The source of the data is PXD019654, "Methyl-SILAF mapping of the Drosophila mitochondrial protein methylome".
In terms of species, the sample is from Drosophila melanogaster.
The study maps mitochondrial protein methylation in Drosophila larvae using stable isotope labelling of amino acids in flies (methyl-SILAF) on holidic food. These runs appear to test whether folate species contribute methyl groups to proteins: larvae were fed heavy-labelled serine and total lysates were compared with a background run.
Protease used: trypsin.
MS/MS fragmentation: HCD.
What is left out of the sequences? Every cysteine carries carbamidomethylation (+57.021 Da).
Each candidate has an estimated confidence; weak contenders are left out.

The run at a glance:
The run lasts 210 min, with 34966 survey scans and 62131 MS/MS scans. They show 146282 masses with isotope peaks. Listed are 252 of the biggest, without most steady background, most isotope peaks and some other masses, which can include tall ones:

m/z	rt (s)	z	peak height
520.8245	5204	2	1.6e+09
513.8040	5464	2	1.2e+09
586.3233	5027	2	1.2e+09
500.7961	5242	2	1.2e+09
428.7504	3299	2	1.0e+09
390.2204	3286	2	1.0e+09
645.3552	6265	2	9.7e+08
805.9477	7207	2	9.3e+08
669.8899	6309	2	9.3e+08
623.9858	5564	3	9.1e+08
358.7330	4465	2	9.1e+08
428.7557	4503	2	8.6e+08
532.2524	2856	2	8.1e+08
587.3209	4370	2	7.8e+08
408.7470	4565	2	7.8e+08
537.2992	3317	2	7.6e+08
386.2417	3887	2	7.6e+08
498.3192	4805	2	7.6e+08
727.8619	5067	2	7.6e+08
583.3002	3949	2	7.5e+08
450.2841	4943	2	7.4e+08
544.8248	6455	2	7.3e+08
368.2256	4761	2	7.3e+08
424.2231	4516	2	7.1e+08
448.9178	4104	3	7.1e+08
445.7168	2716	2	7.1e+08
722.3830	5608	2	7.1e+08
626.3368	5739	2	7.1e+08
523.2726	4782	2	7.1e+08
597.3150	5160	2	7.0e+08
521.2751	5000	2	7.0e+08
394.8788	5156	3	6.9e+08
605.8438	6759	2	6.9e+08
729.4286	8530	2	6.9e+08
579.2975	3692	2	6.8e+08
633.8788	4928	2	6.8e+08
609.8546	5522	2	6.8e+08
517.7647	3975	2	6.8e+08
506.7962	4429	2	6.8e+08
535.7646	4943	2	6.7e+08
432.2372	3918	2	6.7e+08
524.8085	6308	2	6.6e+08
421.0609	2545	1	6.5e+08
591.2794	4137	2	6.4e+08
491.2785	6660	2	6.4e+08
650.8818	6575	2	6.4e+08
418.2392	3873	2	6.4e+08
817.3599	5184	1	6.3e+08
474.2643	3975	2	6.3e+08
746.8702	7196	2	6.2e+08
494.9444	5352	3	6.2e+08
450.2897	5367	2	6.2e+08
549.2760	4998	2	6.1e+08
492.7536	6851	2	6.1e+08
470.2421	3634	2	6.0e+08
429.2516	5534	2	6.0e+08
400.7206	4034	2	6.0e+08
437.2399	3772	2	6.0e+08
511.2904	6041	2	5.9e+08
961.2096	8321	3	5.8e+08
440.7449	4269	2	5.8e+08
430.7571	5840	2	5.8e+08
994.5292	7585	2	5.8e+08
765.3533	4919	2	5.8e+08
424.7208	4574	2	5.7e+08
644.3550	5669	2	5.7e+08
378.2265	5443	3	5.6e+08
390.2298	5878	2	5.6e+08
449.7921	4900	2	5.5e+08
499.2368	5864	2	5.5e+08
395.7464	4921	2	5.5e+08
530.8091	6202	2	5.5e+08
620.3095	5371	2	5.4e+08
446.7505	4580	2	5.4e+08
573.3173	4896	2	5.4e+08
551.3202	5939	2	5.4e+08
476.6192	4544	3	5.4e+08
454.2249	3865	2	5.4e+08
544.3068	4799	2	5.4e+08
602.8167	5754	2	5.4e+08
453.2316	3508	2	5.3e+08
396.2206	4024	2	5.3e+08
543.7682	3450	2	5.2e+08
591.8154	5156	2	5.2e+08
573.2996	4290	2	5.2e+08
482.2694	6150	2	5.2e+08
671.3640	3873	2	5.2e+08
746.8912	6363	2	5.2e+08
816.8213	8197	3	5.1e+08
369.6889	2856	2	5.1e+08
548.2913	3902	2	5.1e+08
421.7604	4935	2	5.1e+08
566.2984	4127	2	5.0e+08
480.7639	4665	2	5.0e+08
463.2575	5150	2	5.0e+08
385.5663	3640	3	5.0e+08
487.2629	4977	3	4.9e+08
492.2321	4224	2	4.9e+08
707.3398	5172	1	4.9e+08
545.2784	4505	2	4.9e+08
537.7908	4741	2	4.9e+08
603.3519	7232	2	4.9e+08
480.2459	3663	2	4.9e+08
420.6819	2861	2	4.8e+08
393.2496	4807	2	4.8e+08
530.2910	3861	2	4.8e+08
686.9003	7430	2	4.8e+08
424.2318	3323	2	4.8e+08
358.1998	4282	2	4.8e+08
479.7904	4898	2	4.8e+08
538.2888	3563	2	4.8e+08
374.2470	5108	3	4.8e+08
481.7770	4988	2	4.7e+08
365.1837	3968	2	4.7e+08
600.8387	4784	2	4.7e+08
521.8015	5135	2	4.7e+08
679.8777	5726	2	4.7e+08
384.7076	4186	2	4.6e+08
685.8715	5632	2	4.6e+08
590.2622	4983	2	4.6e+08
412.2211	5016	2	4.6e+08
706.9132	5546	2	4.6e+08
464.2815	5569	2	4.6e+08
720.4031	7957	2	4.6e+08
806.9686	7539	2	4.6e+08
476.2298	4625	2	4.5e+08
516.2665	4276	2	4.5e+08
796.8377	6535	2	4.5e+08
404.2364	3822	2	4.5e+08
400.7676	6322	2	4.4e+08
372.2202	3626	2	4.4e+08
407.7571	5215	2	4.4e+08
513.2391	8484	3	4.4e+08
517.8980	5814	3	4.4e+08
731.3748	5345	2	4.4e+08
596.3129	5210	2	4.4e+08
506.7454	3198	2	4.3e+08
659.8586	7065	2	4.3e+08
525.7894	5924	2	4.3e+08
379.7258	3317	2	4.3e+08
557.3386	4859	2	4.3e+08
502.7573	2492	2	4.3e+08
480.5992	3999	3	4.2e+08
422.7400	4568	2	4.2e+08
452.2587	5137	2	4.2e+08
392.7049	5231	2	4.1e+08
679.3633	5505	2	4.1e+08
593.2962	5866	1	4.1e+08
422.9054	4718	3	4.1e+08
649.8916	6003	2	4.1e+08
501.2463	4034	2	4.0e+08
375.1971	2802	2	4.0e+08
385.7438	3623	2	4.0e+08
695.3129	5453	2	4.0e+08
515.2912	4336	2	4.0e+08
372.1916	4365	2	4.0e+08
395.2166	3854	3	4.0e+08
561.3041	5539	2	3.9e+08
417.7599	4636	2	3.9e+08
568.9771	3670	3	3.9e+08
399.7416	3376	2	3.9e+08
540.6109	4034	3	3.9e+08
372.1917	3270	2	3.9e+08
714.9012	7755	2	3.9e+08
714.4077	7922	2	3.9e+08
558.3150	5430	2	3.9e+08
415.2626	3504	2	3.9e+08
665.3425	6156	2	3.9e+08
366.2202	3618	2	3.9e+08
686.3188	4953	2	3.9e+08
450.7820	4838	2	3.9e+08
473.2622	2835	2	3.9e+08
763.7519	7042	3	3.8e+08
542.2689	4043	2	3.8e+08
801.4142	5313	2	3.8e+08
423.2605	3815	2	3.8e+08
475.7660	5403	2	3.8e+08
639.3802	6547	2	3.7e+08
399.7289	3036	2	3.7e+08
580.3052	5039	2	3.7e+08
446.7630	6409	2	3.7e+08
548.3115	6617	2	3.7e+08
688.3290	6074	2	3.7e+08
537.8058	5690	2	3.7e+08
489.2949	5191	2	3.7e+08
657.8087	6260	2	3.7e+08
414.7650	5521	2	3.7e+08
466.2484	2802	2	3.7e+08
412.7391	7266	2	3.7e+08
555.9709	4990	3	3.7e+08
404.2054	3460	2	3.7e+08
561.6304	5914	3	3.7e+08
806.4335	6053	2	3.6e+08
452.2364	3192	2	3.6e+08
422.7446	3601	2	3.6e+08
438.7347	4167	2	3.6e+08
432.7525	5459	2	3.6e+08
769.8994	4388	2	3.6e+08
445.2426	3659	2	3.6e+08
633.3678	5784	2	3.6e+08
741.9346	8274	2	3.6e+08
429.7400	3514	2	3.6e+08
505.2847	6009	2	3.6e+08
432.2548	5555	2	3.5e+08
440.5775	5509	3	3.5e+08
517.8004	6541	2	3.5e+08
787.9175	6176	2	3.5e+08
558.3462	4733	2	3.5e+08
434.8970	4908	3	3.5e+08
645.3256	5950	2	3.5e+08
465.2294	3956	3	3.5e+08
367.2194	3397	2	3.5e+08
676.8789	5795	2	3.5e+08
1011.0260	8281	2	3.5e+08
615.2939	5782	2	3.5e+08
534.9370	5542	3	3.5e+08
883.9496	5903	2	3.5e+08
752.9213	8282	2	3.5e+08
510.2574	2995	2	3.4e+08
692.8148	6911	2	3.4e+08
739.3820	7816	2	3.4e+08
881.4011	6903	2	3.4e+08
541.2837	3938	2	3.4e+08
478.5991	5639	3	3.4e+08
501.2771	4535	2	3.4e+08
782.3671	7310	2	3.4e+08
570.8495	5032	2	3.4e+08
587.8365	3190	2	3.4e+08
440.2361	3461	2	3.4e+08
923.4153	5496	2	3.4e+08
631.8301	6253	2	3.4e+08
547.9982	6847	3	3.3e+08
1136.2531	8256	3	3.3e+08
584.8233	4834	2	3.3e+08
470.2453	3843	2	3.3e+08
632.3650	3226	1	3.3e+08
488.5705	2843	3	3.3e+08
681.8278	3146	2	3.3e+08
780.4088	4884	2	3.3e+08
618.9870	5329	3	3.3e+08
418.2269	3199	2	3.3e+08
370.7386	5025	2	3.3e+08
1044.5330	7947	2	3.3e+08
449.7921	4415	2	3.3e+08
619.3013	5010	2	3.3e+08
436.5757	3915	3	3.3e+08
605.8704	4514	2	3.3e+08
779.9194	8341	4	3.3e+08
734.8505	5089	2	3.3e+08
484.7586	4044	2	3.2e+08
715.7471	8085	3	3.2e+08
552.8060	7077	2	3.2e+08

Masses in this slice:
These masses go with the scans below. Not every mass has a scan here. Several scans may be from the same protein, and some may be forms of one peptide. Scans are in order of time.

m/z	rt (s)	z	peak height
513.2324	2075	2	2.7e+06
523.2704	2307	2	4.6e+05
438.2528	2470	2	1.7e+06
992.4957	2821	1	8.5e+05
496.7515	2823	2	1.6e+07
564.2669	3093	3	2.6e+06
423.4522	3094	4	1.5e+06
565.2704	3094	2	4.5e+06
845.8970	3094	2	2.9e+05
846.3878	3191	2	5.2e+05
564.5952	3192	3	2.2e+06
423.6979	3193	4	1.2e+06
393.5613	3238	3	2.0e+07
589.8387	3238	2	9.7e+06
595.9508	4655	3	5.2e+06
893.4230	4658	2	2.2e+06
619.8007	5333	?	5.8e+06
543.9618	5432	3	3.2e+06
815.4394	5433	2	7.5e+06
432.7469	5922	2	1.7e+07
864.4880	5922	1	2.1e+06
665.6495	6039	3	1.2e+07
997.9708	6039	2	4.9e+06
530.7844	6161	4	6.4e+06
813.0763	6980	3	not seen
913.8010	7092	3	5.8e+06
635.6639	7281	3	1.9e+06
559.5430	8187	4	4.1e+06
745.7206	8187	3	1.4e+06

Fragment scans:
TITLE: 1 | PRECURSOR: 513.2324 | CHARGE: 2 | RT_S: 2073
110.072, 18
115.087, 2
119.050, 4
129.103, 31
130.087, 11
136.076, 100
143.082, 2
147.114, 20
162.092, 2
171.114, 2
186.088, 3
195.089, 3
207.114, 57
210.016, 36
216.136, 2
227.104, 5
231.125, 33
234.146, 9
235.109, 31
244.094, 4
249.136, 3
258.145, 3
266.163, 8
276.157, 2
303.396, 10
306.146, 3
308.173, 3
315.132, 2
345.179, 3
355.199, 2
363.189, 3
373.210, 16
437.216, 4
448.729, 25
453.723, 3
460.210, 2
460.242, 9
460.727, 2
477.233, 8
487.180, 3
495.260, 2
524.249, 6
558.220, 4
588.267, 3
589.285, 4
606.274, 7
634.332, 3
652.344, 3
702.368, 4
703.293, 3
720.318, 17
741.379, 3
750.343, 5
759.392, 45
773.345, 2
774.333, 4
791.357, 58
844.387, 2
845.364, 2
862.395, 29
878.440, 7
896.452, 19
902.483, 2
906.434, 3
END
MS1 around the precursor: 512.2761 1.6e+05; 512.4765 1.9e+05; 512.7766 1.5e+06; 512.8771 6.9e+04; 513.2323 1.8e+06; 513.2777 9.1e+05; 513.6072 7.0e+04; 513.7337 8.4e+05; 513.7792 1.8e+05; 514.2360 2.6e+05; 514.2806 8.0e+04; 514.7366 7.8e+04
Fragment matches:
internal-AA-28	115.087
y(1)-18	129.103
y(1)-17	130.087
immonium Y	136.076
internal-AA	143.082
y(1)	147.114
internal-AN	186.088
a(2)	207.114
y(2)-18	216.136
y(2)	234.146
b(2)	235.109
internal-NE	244.094
b(3)	306.146
internal-ANE	315.132
y(3)-18	345.179
y(3)	363.189
y(4)-17	460.210
y(4)	477.233
internal-NENE	487.180
y(5)-18	588.267
y(5)	606.274
y(6)-17	703.293
y(6)	720.318
y(7)-18	773.345
y(7)-17	774.333
y(7)	791.357
y(8)-18	844.387
y(8)-17	845.364
y(8)	862.395
Candidate: YAANENESK
Chance of being right: 0.99

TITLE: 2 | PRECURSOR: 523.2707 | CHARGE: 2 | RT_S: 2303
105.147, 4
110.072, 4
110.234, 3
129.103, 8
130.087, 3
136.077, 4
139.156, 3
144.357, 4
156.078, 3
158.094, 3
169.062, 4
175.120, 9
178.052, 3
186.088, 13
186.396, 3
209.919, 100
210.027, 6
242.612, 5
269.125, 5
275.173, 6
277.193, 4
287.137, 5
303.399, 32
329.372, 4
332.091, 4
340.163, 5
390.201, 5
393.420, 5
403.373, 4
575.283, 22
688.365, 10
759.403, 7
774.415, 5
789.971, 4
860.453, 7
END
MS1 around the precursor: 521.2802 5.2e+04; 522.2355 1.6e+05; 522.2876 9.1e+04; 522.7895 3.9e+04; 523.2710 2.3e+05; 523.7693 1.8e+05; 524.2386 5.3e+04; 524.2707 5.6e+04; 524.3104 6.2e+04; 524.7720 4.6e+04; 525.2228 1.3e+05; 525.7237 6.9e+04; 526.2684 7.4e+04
Fragment matches:
y(1)-18	129.103
y(1)-17	130.087
a(2)	158.094
b(2)-17	169.062
b(2)	186.088
b(3)-18	269.125
y(2)	275.173
b(3)	287.137
b(4)-18	340.163
y(3)	390.201
y(5)	575.283
y(6)	688.365
y(7)	759.403
y(8)	860.453
Candidate: ANTAIGQDQK
Chance of being right: 0.99

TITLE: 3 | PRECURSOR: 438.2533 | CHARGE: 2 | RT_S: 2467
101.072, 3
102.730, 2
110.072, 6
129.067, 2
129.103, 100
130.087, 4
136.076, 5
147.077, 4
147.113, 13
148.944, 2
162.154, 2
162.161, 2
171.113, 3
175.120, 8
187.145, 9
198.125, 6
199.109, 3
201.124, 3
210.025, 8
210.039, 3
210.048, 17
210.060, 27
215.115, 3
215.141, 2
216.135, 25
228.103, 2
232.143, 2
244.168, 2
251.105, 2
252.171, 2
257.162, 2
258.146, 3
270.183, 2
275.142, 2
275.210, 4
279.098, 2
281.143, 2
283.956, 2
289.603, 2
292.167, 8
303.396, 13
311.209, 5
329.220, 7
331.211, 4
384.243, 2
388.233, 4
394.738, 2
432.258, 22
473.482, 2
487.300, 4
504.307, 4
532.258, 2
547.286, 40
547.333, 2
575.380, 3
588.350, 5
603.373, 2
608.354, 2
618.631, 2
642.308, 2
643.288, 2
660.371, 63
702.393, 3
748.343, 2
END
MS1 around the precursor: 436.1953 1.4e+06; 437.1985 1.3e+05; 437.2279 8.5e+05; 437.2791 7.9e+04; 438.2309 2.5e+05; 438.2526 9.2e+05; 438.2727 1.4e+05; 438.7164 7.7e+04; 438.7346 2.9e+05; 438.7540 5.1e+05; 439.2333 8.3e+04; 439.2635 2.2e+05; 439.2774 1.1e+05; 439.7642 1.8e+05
Fragment matches:
y(1)	175.120
b(2)-18	198.125
b(2)-17	199.109
y(2)-17	215.115
b(2)	216.135
y(2)	232.143
internal-TVG	258.146
b(3)-18	311.209
b(3)	329.220
y(3)	331.211
y(7)^2	394.738
y(4)	432.258
y(5)	547.286
y(6)	660.371
Candidate: SKIDTVGR
Chance of being right: 0.99

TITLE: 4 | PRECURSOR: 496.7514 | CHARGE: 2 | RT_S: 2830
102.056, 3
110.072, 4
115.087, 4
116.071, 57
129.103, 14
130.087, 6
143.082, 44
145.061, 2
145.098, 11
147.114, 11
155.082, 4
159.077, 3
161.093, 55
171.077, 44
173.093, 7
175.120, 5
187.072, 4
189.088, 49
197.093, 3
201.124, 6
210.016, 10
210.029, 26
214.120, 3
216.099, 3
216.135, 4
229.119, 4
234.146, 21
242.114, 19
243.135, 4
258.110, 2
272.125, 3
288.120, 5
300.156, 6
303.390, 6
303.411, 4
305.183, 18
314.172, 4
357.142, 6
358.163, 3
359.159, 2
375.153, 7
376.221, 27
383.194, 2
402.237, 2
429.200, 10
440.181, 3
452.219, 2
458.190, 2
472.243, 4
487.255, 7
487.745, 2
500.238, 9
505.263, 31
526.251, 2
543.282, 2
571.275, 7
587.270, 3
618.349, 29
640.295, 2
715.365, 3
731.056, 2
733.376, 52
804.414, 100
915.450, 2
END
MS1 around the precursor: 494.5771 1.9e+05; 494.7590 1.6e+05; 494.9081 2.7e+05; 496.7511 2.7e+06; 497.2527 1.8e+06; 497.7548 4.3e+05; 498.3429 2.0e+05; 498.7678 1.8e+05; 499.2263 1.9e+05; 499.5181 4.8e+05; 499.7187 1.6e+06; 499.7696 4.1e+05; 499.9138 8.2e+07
Fragment matches:
immonium E	102.056
internal-AA-28	115.087
y(1)-18	129.103
y(1)-17	130.087
internal-AA	143.082
internal-TA-28	145.098
y(1)	147.114
internal-TA-18	155.082
internal-AS	159.077
a(2)	161.093
b(2)-18	171.077
internal-TA	173.093
internal-AD	187.072
b(2)	189.088
internal-DI-28	201.124
y(2)-18	216.135
internal-DI	229.119
y(2)	234.146
b(3)-18	242.114
internal-IE	243.135
internal-EAA	272.125
internal-TAD	288.120
internal-ADI	300.156
y(3)	305.183
internal-IEA	314.172
b(4)-18	357.142
internal-DIE	358.163
internal-EAAS	359.159
b(4)	375.153
y(4)	376.221
internal-ADIE	429.200
y(5)-18	487.255
parent-18^2	487.745
y(5)	505.263
y(6)	618.349
y(7)-18	715.365
y(7)	733.376
y(8)	804.414
Candidate: STADIEAASK
Chance of being right: 0.99

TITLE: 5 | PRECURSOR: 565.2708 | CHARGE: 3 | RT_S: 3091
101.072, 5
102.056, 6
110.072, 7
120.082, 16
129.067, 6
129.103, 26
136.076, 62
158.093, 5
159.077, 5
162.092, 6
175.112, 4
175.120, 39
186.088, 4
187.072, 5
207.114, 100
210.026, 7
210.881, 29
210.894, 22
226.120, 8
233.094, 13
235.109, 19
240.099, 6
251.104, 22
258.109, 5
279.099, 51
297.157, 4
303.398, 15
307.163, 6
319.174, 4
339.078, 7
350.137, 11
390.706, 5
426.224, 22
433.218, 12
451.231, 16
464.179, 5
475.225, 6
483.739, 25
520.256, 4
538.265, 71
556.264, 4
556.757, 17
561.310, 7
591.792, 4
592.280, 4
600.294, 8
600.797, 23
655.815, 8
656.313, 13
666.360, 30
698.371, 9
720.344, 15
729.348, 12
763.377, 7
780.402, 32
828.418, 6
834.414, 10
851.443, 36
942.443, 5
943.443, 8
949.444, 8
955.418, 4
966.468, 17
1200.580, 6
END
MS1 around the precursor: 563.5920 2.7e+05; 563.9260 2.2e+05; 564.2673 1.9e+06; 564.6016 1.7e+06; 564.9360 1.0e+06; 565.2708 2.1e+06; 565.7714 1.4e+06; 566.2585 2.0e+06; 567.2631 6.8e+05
Fragment matches:
immonium Q	101.072
immonium E	102.056
immonium H	110.072
immonium F	120.082
y(1)-17	158.093
y(1)	175.120
a(2)	207.114
b(2)	235.109
y(3)	319.174
y(4)	433.218
y(5)	561.310
y(11)^2	600.294
y(11)^2 M+1	600.797
y(12)-17^2	655.815
y(12)-17^2 M+1	656.313
y(6)	698.371
y(8)	942.443
y(8) M+1	943.443
Candidate: SFEQGSLDEHKNGSR via the M+3 peak
Chance of being right: 0.98

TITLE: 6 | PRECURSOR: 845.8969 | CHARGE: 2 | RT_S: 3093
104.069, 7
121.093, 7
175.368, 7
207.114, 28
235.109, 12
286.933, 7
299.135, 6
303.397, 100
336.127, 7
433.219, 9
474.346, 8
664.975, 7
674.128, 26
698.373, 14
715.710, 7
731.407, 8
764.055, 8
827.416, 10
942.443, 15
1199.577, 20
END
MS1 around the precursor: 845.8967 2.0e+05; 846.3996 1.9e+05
Fragment matches:
a(2)	207.114
b(2)	235.109
y(4)	433.219
y(6)	698.373
y(7)	827.416
y(8)	942.443
y(11)	1199.577
Candidate: SFEQGSLDEHKNGSR
Chance of being right: 0.90

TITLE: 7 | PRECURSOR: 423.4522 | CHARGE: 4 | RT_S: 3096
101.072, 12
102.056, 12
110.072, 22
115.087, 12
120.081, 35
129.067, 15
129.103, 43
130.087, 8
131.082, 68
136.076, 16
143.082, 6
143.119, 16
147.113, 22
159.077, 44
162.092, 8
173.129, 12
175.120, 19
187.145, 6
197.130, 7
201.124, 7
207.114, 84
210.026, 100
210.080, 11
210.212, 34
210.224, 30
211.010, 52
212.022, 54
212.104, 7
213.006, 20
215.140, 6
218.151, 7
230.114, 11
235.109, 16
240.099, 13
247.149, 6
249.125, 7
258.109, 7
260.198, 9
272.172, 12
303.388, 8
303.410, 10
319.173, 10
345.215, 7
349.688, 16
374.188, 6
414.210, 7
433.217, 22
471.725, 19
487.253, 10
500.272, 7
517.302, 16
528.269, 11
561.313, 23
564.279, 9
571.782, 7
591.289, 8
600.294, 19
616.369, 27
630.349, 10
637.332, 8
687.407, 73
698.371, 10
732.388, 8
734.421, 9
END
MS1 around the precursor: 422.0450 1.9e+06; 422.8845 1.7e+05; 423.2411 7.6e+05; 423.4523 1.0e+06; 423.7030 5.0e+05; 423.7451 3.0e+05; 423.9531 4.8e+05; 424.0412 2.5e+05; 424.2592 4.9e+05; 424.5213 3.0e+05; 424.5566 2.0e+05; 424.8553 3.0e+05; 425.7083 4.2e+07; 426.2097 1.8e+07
Same neutral mass as scan 6, at another charge and at about the same time. The peaks in common include that scan's b(2), y(4) and y(6).
Fragment matches:
immonium Q	101.072
immonium E	102.056
immonium H	110.072
immonium F	120.081
y(1)	175.120
a(2)	207.114
b(2)	235.109
y(3)	319.173
y(6)^2	349.688
y(7)^2	414.210
y(4)	433.217
y(8)^2	471.725
y(9)^2	528.269
y(5)	561.313
y(10)^2	571.782
y(11)-18^2	591.289
y(11)^2	600.294
y(6)	698.371
Candidate: SFEQGSLDEHKNGSR
Chance of being right: 0.99

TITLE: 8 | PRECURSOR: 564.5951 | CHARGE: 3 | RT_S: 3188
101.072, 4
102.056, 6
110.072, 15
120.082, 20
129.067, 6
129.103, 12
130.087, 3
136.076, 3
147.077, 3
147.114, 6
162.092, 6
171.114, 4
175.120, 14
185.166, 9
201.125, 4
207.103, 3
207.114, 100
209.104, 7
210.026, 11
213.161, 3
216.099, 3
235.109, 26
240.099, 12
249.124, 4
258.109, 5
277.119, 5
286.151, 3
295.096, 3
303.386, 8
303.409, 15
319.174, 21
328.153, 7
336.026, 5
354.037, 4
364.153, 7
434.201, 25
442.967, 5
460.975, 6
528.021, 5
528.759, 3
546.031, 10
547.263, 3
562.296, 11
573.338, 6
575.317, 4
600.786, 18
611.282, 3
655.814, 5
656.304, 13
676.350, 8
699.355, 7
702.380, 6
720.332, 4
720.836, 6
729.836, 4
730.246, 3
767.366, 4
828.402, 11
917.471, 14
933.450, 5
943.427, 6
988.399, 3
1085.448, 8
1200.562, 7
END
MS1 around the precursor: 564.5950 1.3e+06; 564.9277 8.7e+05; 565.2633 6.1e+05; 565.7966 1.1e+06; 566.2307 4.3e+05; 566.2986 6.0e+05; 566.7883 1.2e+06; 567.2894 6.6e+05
Against scan 7, the neutral mass is about 0.98 Da heavier. The peaks in common include scan 7's b(2), y(1) and y(3). Moved by the same mass, divided by the ion's charge: scan 7's y(4) to 434.201, y(5) to 562.296, y(6) to 699.355, y(9)^2 to 528.759, y(11)^2 to 600.786.
Fragment matches:
immonium Q	101.072
immonium E	102.056
immonium H	110.072
immonium F	120.082
y(1)	175.120
internal-SL	201.125
a(2)	207.114
b(2)	235.109
internal-EQ-18	240.099
internal-FE-28	249.124
internal-EQ	258.109
internal-FE	277.119
y(3)	319.174
b(3)	364.153
y(4)	434.201
y(9)^2	528.759
y(5)	562.296
y(11)^2	600.786
y(12)-18^2	655.814
y(12)-17^2	656.304
y(6)	699.355
y(13)-18^2	720.332
y(13)-18^2 M+1	720.836
y(7)	828.402
y(8)	943.427
y(11)	1200.562
Candidate: SFEQGSLDEHKN[Deamidated]GSR
Chance of being right: 0.99

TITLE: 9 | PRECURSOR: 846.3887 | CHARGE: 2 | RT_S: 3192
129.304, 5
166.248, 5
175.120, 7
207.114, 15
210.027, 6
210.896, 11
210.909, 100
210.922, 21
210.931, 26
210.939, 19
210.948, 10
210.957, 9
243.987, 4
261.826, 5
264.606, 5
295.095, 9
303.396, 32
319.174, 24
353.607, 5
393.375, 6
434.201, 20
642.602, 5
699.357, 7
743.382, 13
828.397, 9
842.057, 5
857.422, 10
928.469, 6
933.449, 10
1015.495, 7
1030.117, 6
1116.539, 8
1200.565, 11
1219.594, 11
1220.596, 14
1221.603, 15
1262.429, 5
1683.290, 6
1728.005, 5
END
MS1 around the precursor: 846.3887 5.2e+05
Same neutral mass as scan 8, in a different charge state and at about the same time. The peaks in common include scan 8's y(1), y(3), y(4), y(6), y(7) and y(11).
Fragment matches:
y(1)	175.120
a(2)	207.114
y(3)	319.174
y(4)	434.201
y(6)	699.357
y(7)	828.397
y(11)	1200.565
Candidate: SFEQGSLDEHKN[Deamidated]GSR
Chance of being right: 0.90

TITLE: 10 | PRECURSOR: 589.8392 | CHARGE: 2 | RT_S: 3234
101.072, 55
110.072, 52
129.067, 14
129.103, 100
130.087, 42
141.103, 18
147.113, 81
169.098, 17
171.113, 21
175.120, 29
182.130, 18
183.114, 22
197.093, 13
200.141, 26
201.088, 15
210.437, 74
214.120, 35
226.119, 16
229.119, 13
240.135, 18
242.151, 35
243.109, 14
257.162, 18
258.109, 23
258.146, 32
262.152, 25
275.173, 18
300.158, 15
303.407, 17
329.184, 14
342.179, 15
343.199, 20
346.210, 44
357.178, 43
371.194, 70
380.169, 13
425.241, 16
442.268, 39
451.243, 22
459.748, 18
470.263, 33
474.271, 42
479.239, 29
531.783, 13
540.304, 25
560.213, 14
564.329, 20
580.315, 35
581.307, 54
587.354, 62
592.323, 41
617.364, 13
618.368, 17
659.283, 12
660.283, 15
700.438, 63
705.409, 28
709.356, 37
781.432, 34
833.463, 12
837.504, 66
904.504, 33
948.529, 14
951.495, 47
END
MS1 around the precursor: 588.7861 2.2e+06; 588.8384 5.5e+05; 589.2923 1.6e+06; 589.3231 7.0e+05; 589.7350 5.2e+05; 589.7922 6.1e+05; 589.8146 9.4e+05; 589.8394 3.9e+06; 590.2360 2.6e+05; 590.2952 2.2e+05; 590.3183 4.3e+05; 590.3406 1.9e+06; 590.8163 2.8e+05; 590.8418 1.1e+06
Fragment matches:
immonium Q	101.072
immonium H	110.072
y(1)-18	129.103
y(1)-17	130.087
y(1)	147.113
b(2)-17	197.093
b(2)	214.120
y(2)-18	257.162
y(2)-17	258.146
y(2)	275.173
y(3)-17	329.184
b(3)	342.179
y(3)	346.210
internal-NQH	380.169
a(4)	451.243
y(4)	474.271
b(4)	479.239
y(9)^2	540.304
a(5)	564.329
y(5)	587.354
b(5)	592.323
y(6)	700.438
b(6)	705.409
b(7)	833.463
y(7)	837.504
b(8)	904.504
y(8)-17	948.529
Candidate: VNQHLLQAQK
Chance of being right: 0.99

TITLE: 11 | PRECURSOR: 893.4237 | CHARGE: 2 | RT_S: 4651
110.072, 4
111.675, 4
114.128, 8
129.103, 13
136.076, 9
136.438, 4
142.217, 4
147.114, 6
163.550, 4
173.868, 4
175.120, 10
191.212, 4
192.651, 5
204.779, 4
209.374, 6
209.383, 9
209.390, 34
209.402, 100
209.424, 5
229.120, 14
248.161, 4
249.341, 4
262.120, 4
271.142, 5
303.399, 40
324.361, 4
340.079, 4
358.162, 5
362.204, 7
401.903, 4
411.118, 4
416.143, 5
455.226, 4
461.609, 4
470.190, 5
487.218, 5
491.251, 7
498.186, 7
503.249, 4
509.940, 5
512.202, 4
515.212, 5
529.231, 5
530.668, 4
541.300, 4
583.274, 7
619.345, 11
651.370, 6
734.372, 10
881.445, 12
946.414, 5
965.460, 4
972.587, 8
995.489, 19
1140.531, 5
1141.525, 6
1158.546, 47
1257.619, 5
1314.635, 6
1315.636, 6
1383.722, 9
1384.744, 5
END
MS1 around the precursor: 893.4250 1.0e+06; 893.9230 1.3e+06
Fragment matches:
y(1)-18	129.103
immonium Y	136.076
y(1)	147.114
b(2)	229.120
y(2)	248.161
internal-NGV	271.142
b(3)	358.162
y(3)	362.204
internal-DENG	416.143
internal-DKEN	487.218
y(4)	491.251
b(5)-17	512.202
b(5)	529.231
y(5)	619.345
y(6)	734.372
y(7)	881.445
y(8)	995.489
y(9)-18	1140.531
y(9)-17	1141.525
y(9)	1158.546
y(10)	1257.619
y(11)	1314.635
y(11) M+1	1315.636
Candidate: IDENGVYNFDKENTK
Chance of being right: 0.99

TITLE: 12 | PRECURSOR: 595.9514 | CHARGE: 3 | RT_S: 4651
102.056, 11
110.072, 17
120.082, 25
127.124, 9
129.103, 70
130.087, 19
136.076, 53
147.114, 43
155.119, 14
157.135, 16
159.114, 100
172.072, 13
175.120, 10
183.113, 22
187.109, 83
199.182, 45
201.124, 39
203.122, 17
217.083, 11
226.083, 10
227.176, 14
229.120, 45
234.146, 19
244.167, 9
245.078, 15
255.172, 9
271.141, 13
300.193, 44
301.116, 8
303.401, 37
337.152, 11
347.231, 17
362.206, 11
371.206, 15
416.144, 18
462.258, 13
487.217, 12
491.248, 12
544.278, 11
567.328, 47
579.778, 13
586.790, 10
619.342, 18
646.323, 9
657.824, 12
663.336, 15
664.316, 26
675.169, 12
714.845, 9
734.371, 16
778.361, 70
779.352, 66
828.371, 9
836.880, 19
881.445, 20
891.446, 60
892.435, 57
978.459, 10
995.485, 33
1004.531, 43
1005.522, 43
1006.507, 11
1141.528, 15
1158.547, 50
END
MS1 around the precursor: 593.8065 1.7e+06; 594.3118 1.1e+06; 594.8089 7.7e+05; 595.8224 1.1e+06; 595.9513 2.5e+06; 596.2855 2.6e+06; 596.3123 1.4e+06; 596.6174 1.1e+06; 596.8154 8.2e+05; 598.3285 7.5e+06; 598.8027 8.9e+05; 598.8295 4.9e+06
The same neutral mass as scan 11, at another charge and at about the same time. Recurring here: scan 11's y(1), y(3), y(4), y(5), y(6), y(7), y(8) and y(9).
Fragment matches:
immonium E	102.056
immonium F	120.082
y(1)-18	129.103
y(1)-17	130.087
immonium Y	136.076
y(1)	147.114
a(2)	201.124
b(2)	229.120
internal-NGV	271.141
internal-ENG	301.116
y(3)	362.206
internal-DENG	416.144
internal-DKEN	487.217
y(4)	491.248
y(9)^2	579.778
y(5)	619.342
y(11)^2	657.824
y(12)^2	714.845
y(6)	734.371
y(14)-17^2	828.371
y(14)^2	836.880
y(7)	881.445
y(8)-17	978.459
y(8)	995.485
y(9)-17	1141.528
y(9)	1158.547
Candidate: IDENGVYNFDKENTK
Chance of being right: 0.99

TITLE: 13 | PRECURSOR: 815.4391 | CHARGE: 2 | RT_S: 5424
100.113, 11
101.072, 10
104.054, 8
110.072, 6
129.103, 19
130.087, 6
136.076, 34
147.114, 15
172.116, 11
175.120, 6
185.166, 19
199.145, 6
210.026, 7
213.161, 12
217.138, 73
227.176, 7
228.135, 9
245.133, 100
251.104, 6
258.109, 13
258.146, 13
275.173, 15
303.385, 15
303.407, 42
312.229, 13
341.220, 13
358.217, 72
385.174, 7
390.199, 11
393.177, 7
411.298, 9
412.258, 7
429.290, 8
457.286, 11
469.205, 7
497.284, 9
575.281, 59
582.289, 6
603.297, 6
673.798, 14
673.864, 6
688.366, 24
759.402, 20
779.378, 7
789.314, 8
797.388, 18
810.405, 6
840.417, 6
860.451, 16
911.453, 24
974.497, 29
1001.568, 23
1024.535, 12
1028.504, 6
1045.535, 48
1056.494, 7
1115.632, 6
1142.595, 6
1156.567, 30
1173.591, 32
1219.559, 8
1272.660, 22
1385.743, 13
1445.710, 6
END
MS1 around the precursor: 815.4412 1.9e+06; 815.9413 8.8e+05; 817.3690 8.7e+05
Compared with scan 2, this peptide measures about 584.34 Da heavier. Shared peaks include that scan's y(2), y(3), y(5), y(6), y(7) and y(8).
Fragment matches:
immonium Q	101.072
immonium M	104.054
y(1)-18	129.103
y(1)-17	130.087
y(1)	147.114
internal-LV-28	185.166
internal-LV	213.161
a(2)	217.138
internal-IL	227.176
internal-VQ	228.135
b(2)	245.133
y(2)-17	258.146
y(2)	275.173
internal-LVQ	341.220
b(3)	358.217
y(3)	390.199
internal-LVQA	412.258
a(4)	429.290
b(4)	457.286
y(5)	575.281
y(6)	688.366
y(7)	759.402
y(8)	860.451
y(9)	974.497
y(10)-17	1028.504
y(10)	1045.535
y(11)-17	1156.567
y(11)	1173.591
y(12)	1272.660
y(13)	1385.743
Candidate: MILVQANTAIGQDQK
Chance of being right: 0.99

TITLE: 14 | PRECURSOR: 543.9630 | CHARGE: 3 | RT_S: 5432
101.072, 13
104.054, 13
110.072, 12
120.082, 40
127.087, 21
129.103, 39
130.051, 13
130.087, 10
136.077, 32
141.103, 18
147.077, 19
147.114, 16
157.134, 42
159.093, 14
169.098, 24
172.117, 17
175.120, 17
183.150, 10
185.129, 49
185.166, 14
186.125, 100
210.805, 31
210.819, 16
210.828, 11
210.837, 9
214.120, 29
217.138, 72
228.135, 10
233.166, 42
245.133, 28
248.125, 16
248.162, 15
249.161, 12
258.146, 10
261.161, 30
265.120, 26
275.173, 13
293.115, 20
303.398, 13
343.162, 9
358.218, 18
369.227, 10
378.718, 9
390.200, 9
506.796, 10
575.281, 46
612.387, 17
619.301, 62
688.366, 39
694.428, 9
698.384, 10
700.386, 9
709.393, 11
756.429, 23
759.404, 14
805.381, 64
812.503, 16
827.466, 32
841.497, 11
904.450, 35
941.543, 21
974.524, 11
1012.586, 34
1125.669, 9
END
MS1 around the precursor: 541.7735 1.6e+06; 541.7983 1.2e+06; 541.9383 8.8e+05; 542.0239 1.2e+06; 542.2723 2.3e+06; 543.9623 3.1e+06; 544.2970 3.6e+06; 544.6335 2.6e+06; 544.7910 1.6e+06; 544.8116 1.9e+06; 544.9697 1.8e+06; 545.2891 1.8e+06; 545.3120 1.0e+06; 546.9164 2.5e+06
The same neutral mass as scan 13, in a different charge state and at about the same time. Recurring here: that scan's b(2), b(3), y(1), y(2), y(3), y(5), y(6) and y(7).
Fragment matches:
immonium Q	101.072
immonium M	104.054
y(1)-18	129.103
y(1)-17	130.087
y(1)	147.114
a(2)	217.138
b(2)	245.133
y(2)-17	258.146
y(2)	275.173
b(3)	358.218
y(3)	390.200
y(5)	575.281
y(6)	688.366
y(7)	759.404
Candidate: MILVQANTAIGQDQK
Chance of being right: 0.99

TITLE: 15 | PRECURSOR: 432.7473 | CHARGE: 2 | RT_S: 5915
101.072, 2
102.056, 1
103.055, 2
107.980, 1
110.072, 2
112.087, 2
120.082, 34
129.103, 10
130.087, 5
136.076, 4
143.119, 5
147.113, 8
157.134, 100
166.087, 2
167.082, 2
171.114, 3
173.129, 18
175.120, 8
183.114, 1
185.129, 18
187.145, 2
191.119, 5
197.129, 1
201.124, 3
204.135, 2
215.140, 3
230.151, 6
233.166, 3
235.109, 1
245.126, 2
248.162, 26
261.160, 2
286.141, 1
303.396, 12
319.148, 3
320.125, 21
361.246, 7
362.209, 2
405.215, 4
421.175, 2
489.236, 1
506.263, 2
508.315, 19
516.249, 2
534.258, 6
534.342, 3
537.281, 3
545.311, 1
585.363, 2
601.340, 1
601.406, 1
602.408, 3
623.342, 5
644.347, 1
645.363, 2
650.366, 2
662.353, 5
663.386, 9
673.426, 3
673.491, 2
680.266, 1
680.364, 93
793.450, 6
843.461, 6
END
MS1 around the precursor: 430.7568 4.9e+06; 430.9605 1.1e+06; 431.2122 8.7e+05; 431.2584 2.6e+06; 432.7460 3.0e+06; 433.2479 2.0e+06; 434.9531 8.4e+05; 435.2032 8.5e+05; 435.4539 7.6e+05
Fragment matches:
immonium F	120.082
y(1)-18	129.103
y(1)-17	130.087
internal-LG-28	143.119
y(1)	147.113
a(2)	157.134
internal-LG	171.114
b(2)	185.129
internal-LT-28	187.145
internal-LT-18	197.129
internal-LT	215.140
y(2)-18	230.151
internal-FL-28	233.166
y(2)	248.162
internal-FL	261.160
internal-LGD	286.141
internal-GDF	320.125
y(3)	361.246
internal-FLT	362.209
y(4)	508.315
y(5)	623.342
y(6)-18	662.353
y(6)	680.364
y(7)	793.450
Candidate: ALGDFLTK
Chance of being right: 0.99

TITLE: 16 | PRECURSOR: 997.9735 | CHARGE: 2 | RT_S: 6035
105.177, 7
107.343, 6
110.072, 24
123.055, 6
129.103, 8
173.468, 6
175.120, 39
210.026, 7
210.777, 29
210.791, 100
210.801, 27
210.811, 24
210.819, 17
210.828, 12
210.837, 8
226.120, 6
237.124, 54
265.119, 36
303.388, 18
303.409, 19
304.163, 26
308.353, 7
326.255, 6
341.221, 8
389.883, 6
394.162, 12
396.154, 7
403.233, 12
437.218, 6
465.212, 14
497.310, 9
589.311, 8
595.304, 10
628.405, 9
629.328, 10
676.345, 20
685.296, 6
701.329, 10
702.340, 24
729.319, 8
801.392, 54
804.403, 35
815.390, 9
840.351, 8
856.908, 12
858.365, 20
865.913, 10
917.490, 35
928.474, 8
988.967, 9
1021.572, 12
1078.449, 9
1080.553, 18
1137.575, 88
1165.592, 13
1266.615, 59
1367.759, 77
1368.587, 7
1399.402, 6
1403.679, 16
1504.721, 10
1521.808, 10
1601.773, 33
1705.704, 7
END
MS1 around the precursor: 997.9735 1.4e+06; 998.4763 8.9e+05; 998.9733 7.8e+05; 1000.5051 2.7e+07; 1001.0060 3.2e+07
Fragment matches:
immonium H	110.072
y(1)	175.120
a(2)	237.124
b(2)	265.119
y(2)	304.163
b(3)	394.162
y(3)	403.233
internal-EPTH	465.212
y(4)	589.311
y(5)	676.345
internal-PTHEGY	685.296
a(6)	701.329
y(11)^2	702.340
b(6)	729.319
y(13)^2	801.392
y(6)	804.403
b(7)-18	840.351
y(14)-18^2	856.908
b(7)	858.365
y(14)^2	865.913
y(7)	917.490
parent-18^2	988.967
b(9)	1078.449
y(8)	1080.553
y(9)	1137.575
y(10)	1266.615
y(11)	1403.679
y(12)	1504.721
y(13)	1601.773
Candidate: TYEPTHEGYIQSWVER
Chance of being right: 0.99

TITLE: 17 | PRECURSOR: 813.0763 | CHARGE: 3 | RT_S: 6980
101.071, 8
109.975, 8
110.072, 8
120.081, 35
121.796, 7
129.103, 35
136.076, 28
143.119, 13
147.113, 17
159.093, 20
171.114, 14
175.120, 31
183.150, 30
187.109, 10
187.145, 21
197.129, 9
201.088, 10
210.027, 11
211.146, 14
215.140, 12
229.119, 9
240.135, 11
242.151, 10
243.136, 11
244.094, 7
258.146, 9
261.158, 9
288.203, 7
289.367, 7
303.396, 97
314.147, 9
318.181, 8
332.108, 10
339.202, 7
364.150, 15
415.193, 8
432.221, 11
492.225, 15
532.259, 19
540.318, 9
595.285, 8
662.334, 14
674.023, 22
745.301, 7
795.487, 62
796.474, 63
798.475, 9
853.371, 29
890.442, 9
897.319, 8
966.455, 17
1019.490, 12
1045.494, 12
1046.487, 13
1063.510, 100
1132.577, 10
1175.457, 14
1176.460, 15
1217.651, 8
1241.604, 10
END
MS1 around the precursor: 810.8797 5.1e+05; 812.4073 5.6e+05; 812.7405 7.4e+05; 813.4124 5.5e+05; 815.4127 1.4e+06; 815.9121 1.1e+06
Fragment matches:
immonium Q	101.071
y(1)-18	129.103
immonium Y	136.076
a(2)	143.119
y(1)	147.113
b(2)	171.114
b(3)-18	240.135
b(3)	258.146
y(2)	261.158
y(3)	318.181
b(4)-18	339.202
y(4)-17	415.193
y(4)	432.221
y(9)^2	532.259
y(5)	595.285
y(7)	853.371
y(8)	966.455
y(9)-17	1046.487
y(9)	1063.510
b(13)-18	1241.604
Candidate: LGSVAESTQDGITLPLEEYNGNK via the M+2 peak
Chance of being right: 0.99

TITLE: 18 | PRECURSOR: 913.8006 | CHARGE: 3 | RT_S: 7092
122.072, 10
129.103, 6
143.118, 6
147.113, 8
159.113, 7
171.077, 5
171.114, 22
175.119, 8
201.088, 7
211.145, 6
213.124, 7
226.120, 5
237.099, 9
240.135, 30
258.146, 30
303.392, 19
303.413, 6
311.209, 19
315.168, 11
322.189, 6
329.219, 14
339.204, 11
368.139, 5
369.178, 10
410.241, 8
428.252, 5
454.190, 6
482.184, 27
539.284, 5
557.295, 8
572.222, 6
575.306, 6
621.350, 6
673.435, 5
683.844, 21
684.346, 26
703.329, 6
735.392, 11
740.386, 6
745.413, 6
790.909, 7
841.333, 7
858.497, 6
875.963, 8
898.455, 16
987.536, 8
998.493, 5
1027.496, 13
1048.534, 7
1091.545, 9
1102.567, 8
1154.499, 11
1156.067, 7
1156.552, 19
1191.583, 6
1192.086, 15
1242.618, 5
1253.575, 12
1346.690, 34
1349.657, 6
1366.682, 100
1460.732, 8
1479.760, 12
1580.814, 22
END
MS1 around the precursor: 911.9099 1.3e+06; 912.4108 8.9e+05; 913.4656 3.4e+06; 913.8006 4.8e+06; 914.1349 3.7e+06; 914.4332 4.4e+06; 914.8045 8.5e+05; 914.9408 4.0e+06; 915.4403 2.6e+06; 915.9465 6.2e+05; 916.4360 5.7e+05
Fragment matches:
a(2)	143.118
b(2)	171.114
y(1)	175.119
internal-AE	201.088
internal-LP	211.145
b(3)-18	240.135
b(3)	258.146
internal-GSVA	315.168
y(2)	322.189
b(4)-18	339.204
b(5)-18	410.241
b(5)	428.252
b(6)-18	539.284
b(6)	557.295
y(5)	621.350
y(11)^2	683.844
y(11)^2 M+1	684.346
y(6)	735.392
y(12)^2	740.386
y(13)^2	790.909
y(15)^2	875.963
y(7)	898.455
y(8)	1027.496
y(19)^2	1091.545
y(20)^2	1156.067
y(9)	1156.552
y(21)^2	1191.583
y(21)^2 M+1	1192.086
y(11)-17	1349.657
y(11)	1366.682
y(12)	1479.760
y(13)	1580.814
Candidate: LGSVAESTQDGITLPLEEYNGNKFR via the M+1 peak
Chance of being right: 0.99

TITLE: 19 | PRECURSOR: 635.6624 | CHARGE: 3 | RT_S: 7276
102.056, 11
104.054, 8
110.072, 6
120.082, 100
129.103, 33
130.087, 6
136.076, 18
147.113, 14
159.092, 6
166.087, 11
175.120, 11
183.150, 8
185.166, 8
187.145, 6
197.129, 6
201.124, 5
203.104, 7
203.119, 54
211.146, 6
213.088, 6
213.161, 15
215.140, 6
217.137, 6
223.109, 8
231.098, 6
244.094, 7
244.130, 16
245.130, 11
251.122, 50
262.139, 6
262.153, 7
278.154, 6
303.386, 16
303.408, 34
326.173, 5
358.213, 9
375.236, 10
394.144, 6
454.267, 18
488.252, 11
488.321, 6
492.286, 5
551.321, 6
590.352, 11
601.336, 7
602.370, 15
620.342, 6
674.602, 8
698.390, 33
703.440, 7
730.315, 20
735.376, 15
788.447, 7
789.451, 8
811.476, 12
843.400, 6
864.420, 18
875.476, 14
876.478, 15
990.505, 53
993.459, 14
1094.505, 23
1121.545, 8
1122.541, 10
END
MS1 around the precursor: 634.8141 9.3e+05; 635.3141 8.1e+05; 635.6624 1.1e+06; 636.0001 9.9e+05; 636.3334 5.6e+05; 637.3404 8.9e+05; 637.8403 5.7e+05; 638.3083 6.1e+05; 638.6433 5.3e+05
Fragment matches:
immonium E	102.056
immonium M	104.054
immonium F	120.082
y(1)-18	129.103
y(1)-17	130.087
y(1)	147.113
b(2)	244.130
y(2)	278.154
internal-DPI	326.173
internal-IPF	358.213
b(4)	454.267
y(4)	492.286
b(5)	551.321
y(5)	620.342
b(6)	698.390
y(6)	735.376
b(7)	811.476
y(7)	864.420
y(8)	993.459
y(9)	1094.505
Candidate: KDPIPFLTEEDQTLMK
Chance of being right: 0.99
Likely interfering peptide: FMDSWNLISR [z=2] - y(1) 175.120, y(2) 262.153, y(3) 375.236, b(3) 394.144, y(4) 488.321, y(6) 788.447, y(7) 875.476, y(8) 990.505, y(9) 1121.545

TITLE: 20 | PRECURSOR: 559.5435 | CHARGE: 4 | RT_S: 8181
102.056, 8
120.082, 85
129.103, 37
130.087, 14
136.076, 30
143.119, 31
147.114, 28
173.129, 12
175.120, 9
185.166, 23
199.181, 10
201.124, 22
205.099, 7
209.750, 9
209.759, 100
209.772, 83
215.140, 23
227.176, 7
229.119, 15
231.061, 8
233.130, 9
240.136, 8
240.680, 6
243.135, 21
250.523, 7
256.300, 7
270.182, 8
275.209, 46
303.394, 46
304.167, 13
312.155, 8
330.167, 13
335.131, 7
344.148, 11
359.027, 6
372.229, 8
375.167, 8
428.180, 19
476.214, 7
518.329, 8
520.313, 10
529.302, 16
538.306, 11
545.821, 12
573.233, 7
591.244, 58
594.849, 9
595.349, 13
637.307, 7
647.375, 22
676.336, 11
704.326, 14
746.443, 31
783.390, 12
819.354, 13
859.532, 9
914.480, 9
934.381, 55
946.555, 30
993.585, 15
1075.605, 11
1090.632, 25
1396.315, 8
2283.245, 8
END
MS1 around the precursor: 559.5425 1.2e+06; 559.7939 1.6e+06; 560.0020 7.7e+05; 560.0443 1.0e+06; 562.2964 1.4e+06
Fragment matches:
immonium E	102.056
y(1)-18	129.103
y(1)-17	130.087
immonium Y	136.076
y(1)	147.114
a(2)	233.130
y(2)	275.209
internal-TDI-18	312.155
internal-TDI	330.167
internal-DID	344.148
y(3)-18	372.229
b(3)	375.167
internal-PNTD	428.180
b(4)	476.214
y(4)	518.329
y(9)-18^2	529.302
y(9)^2	538.306
b(5)-18	573.233
b(5)	591.244
y(10)^2	594.849
y(5)	647.375
a(6)	676.336
b(6)	704.326
y(6)	746.443
b(7)	819.354
y(7)	859.532
b(8)	934.381
y(8)	946.555
y(9)	1075.605
Candidate: YPNTDIDDLLESIVEKDKK
Chance of being right: 0.95

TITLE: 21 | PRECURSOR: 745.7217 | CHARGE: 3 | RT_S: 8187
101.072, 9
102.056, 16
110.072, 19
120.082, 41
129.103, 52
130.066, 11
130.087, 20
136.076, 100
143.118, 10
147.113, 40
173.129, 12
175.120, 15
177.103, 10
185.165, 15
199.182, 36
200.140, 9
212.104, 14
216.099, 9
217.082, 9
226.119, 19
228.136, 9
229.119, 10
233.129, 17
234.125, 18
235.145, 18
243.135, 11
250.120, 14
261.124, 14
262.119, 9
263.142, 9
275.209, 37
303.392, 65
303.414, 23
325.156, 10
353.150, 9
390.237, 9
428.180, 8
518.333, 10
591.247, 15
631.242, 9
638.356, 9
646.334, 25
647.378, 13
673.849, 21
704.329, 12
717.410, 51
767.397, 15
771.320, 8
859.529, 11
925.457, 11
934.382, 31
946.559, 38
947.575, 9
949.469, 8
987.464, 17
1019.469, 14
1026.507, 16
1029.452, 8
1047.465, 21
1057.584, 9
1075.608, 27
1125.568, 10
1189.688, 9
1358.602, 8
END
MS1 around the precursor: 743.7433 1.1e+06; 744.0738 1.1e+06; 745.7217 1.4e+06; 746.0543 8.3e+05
The same neutral mass as scan 20, in a different charge state and at about the same time. Shared peaks include scan 20's b(8), y(1), y(2), y(4), y(5), y(7), y(8) and y(9).
Fragment matches:
immonium E	102.056
y(1)-18	129.103
y(1)-17	130.087
immonium Y	136.076
y(1)	147.113
a(2)	233.129
b(2)	261.124
y(2)	275.209
y(3)	390.237
internal-PNTD	428.180
y(4)	518.333
b(5)	591.247
y(5)	647.378
b(6)	704.329
y(7)	859.529
b(8)	934.382
y(8)	946.559
a(9)	1019.469
b(9)-18	1029.452
b(9)	1047.465
y(9)-18	1057.584
y(9)	1075.608
Candidate: YPNTDIDDLLESIVEKDKK
Chance of being right: 0.99

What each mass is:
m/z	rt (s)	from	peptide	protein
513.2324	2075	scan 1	YAANENESK	DppIII
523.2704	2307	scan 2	ANTAIGQDQK	DppIII
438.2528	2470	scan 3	SKIDTVGR	DppIII
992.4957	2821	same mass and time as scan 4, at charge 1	STADIEAASK	DppIII
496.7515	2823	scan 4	STADIEAASK	DppIII
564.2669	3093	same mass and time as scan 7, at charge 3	SFEQGSLDEHKNGSR	DppIII
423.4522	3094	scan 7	SFEQGSLDEHKNGSR	DppIII
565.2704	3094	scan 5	SFEQGSLDEHKNGSR via the M+3 peak	DppIII
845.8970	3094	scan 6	SFEQGSLDEHKNGSR	DppIII
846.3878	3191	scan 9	SFEQGSLDEHKN[Deamidated]GSR	DppIII
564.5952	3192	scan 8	SFEQGSLDEHKN[Deamidated]GSR	DppIII
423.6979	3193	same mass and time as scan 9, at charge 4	SFEQGSLDEHKN[Deamidated]GSR	DppIII
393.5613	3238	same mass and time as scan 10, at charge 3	VNQHLLQAQK	DppIII
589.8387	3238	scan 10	VNQHLLQAQK	DppIII
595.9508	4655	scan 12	IDENGVYNFDKENTK	DppIII
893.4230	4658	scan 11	IDENGVYNFDKENTK	DppIII
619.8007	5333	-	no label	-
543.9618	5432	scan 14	MILVQANTAIGQDQK	DppIII
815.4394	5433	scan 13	MILVQANTAIGQDQK	DppIII
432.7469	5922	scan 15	ALGDFLTK	DppIII
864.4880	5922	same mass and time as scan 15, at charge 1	ALGDFLTK	DppIII
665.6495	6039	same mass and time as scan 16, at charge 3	TYEPTHEGYIQSWVER	DppIII
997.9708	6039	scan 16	TYEPTHEGYIQSWVER	DppIII
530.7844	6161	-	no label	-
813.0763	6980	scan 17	LGSVAESTQDGITLPLEEYNGNK via the M+2 peak	DppIII
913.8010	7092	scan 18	LGSVAESTQDGITLPLEEYNGNKFR via the M+1 peak	DppIII
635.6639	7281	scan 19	KDPIPFLTEEDQTLMK	DppIII
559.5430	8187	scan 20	YPNTDIDDLLESIVEKDKK	DppIII
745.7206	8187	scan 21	YPNTDIDDLLESIVEKDKK	DppIII

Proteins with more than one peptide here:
- Scans 1, 2, 3, 4, 5, 6, 7, 8, 9, 10, 11, 12, 13, 14, 15, 16, 17, 18, 19, 20 and 21: 14 peptides of Dipeptidyl peptidase 3 (DppIII, Q9VHR8). These scans cover residues 279-303, 316-334, 342-356, 477-492, 519-533, 663-670, 672-679, 685-694, 725-739 and 744-778 of its 786 residues.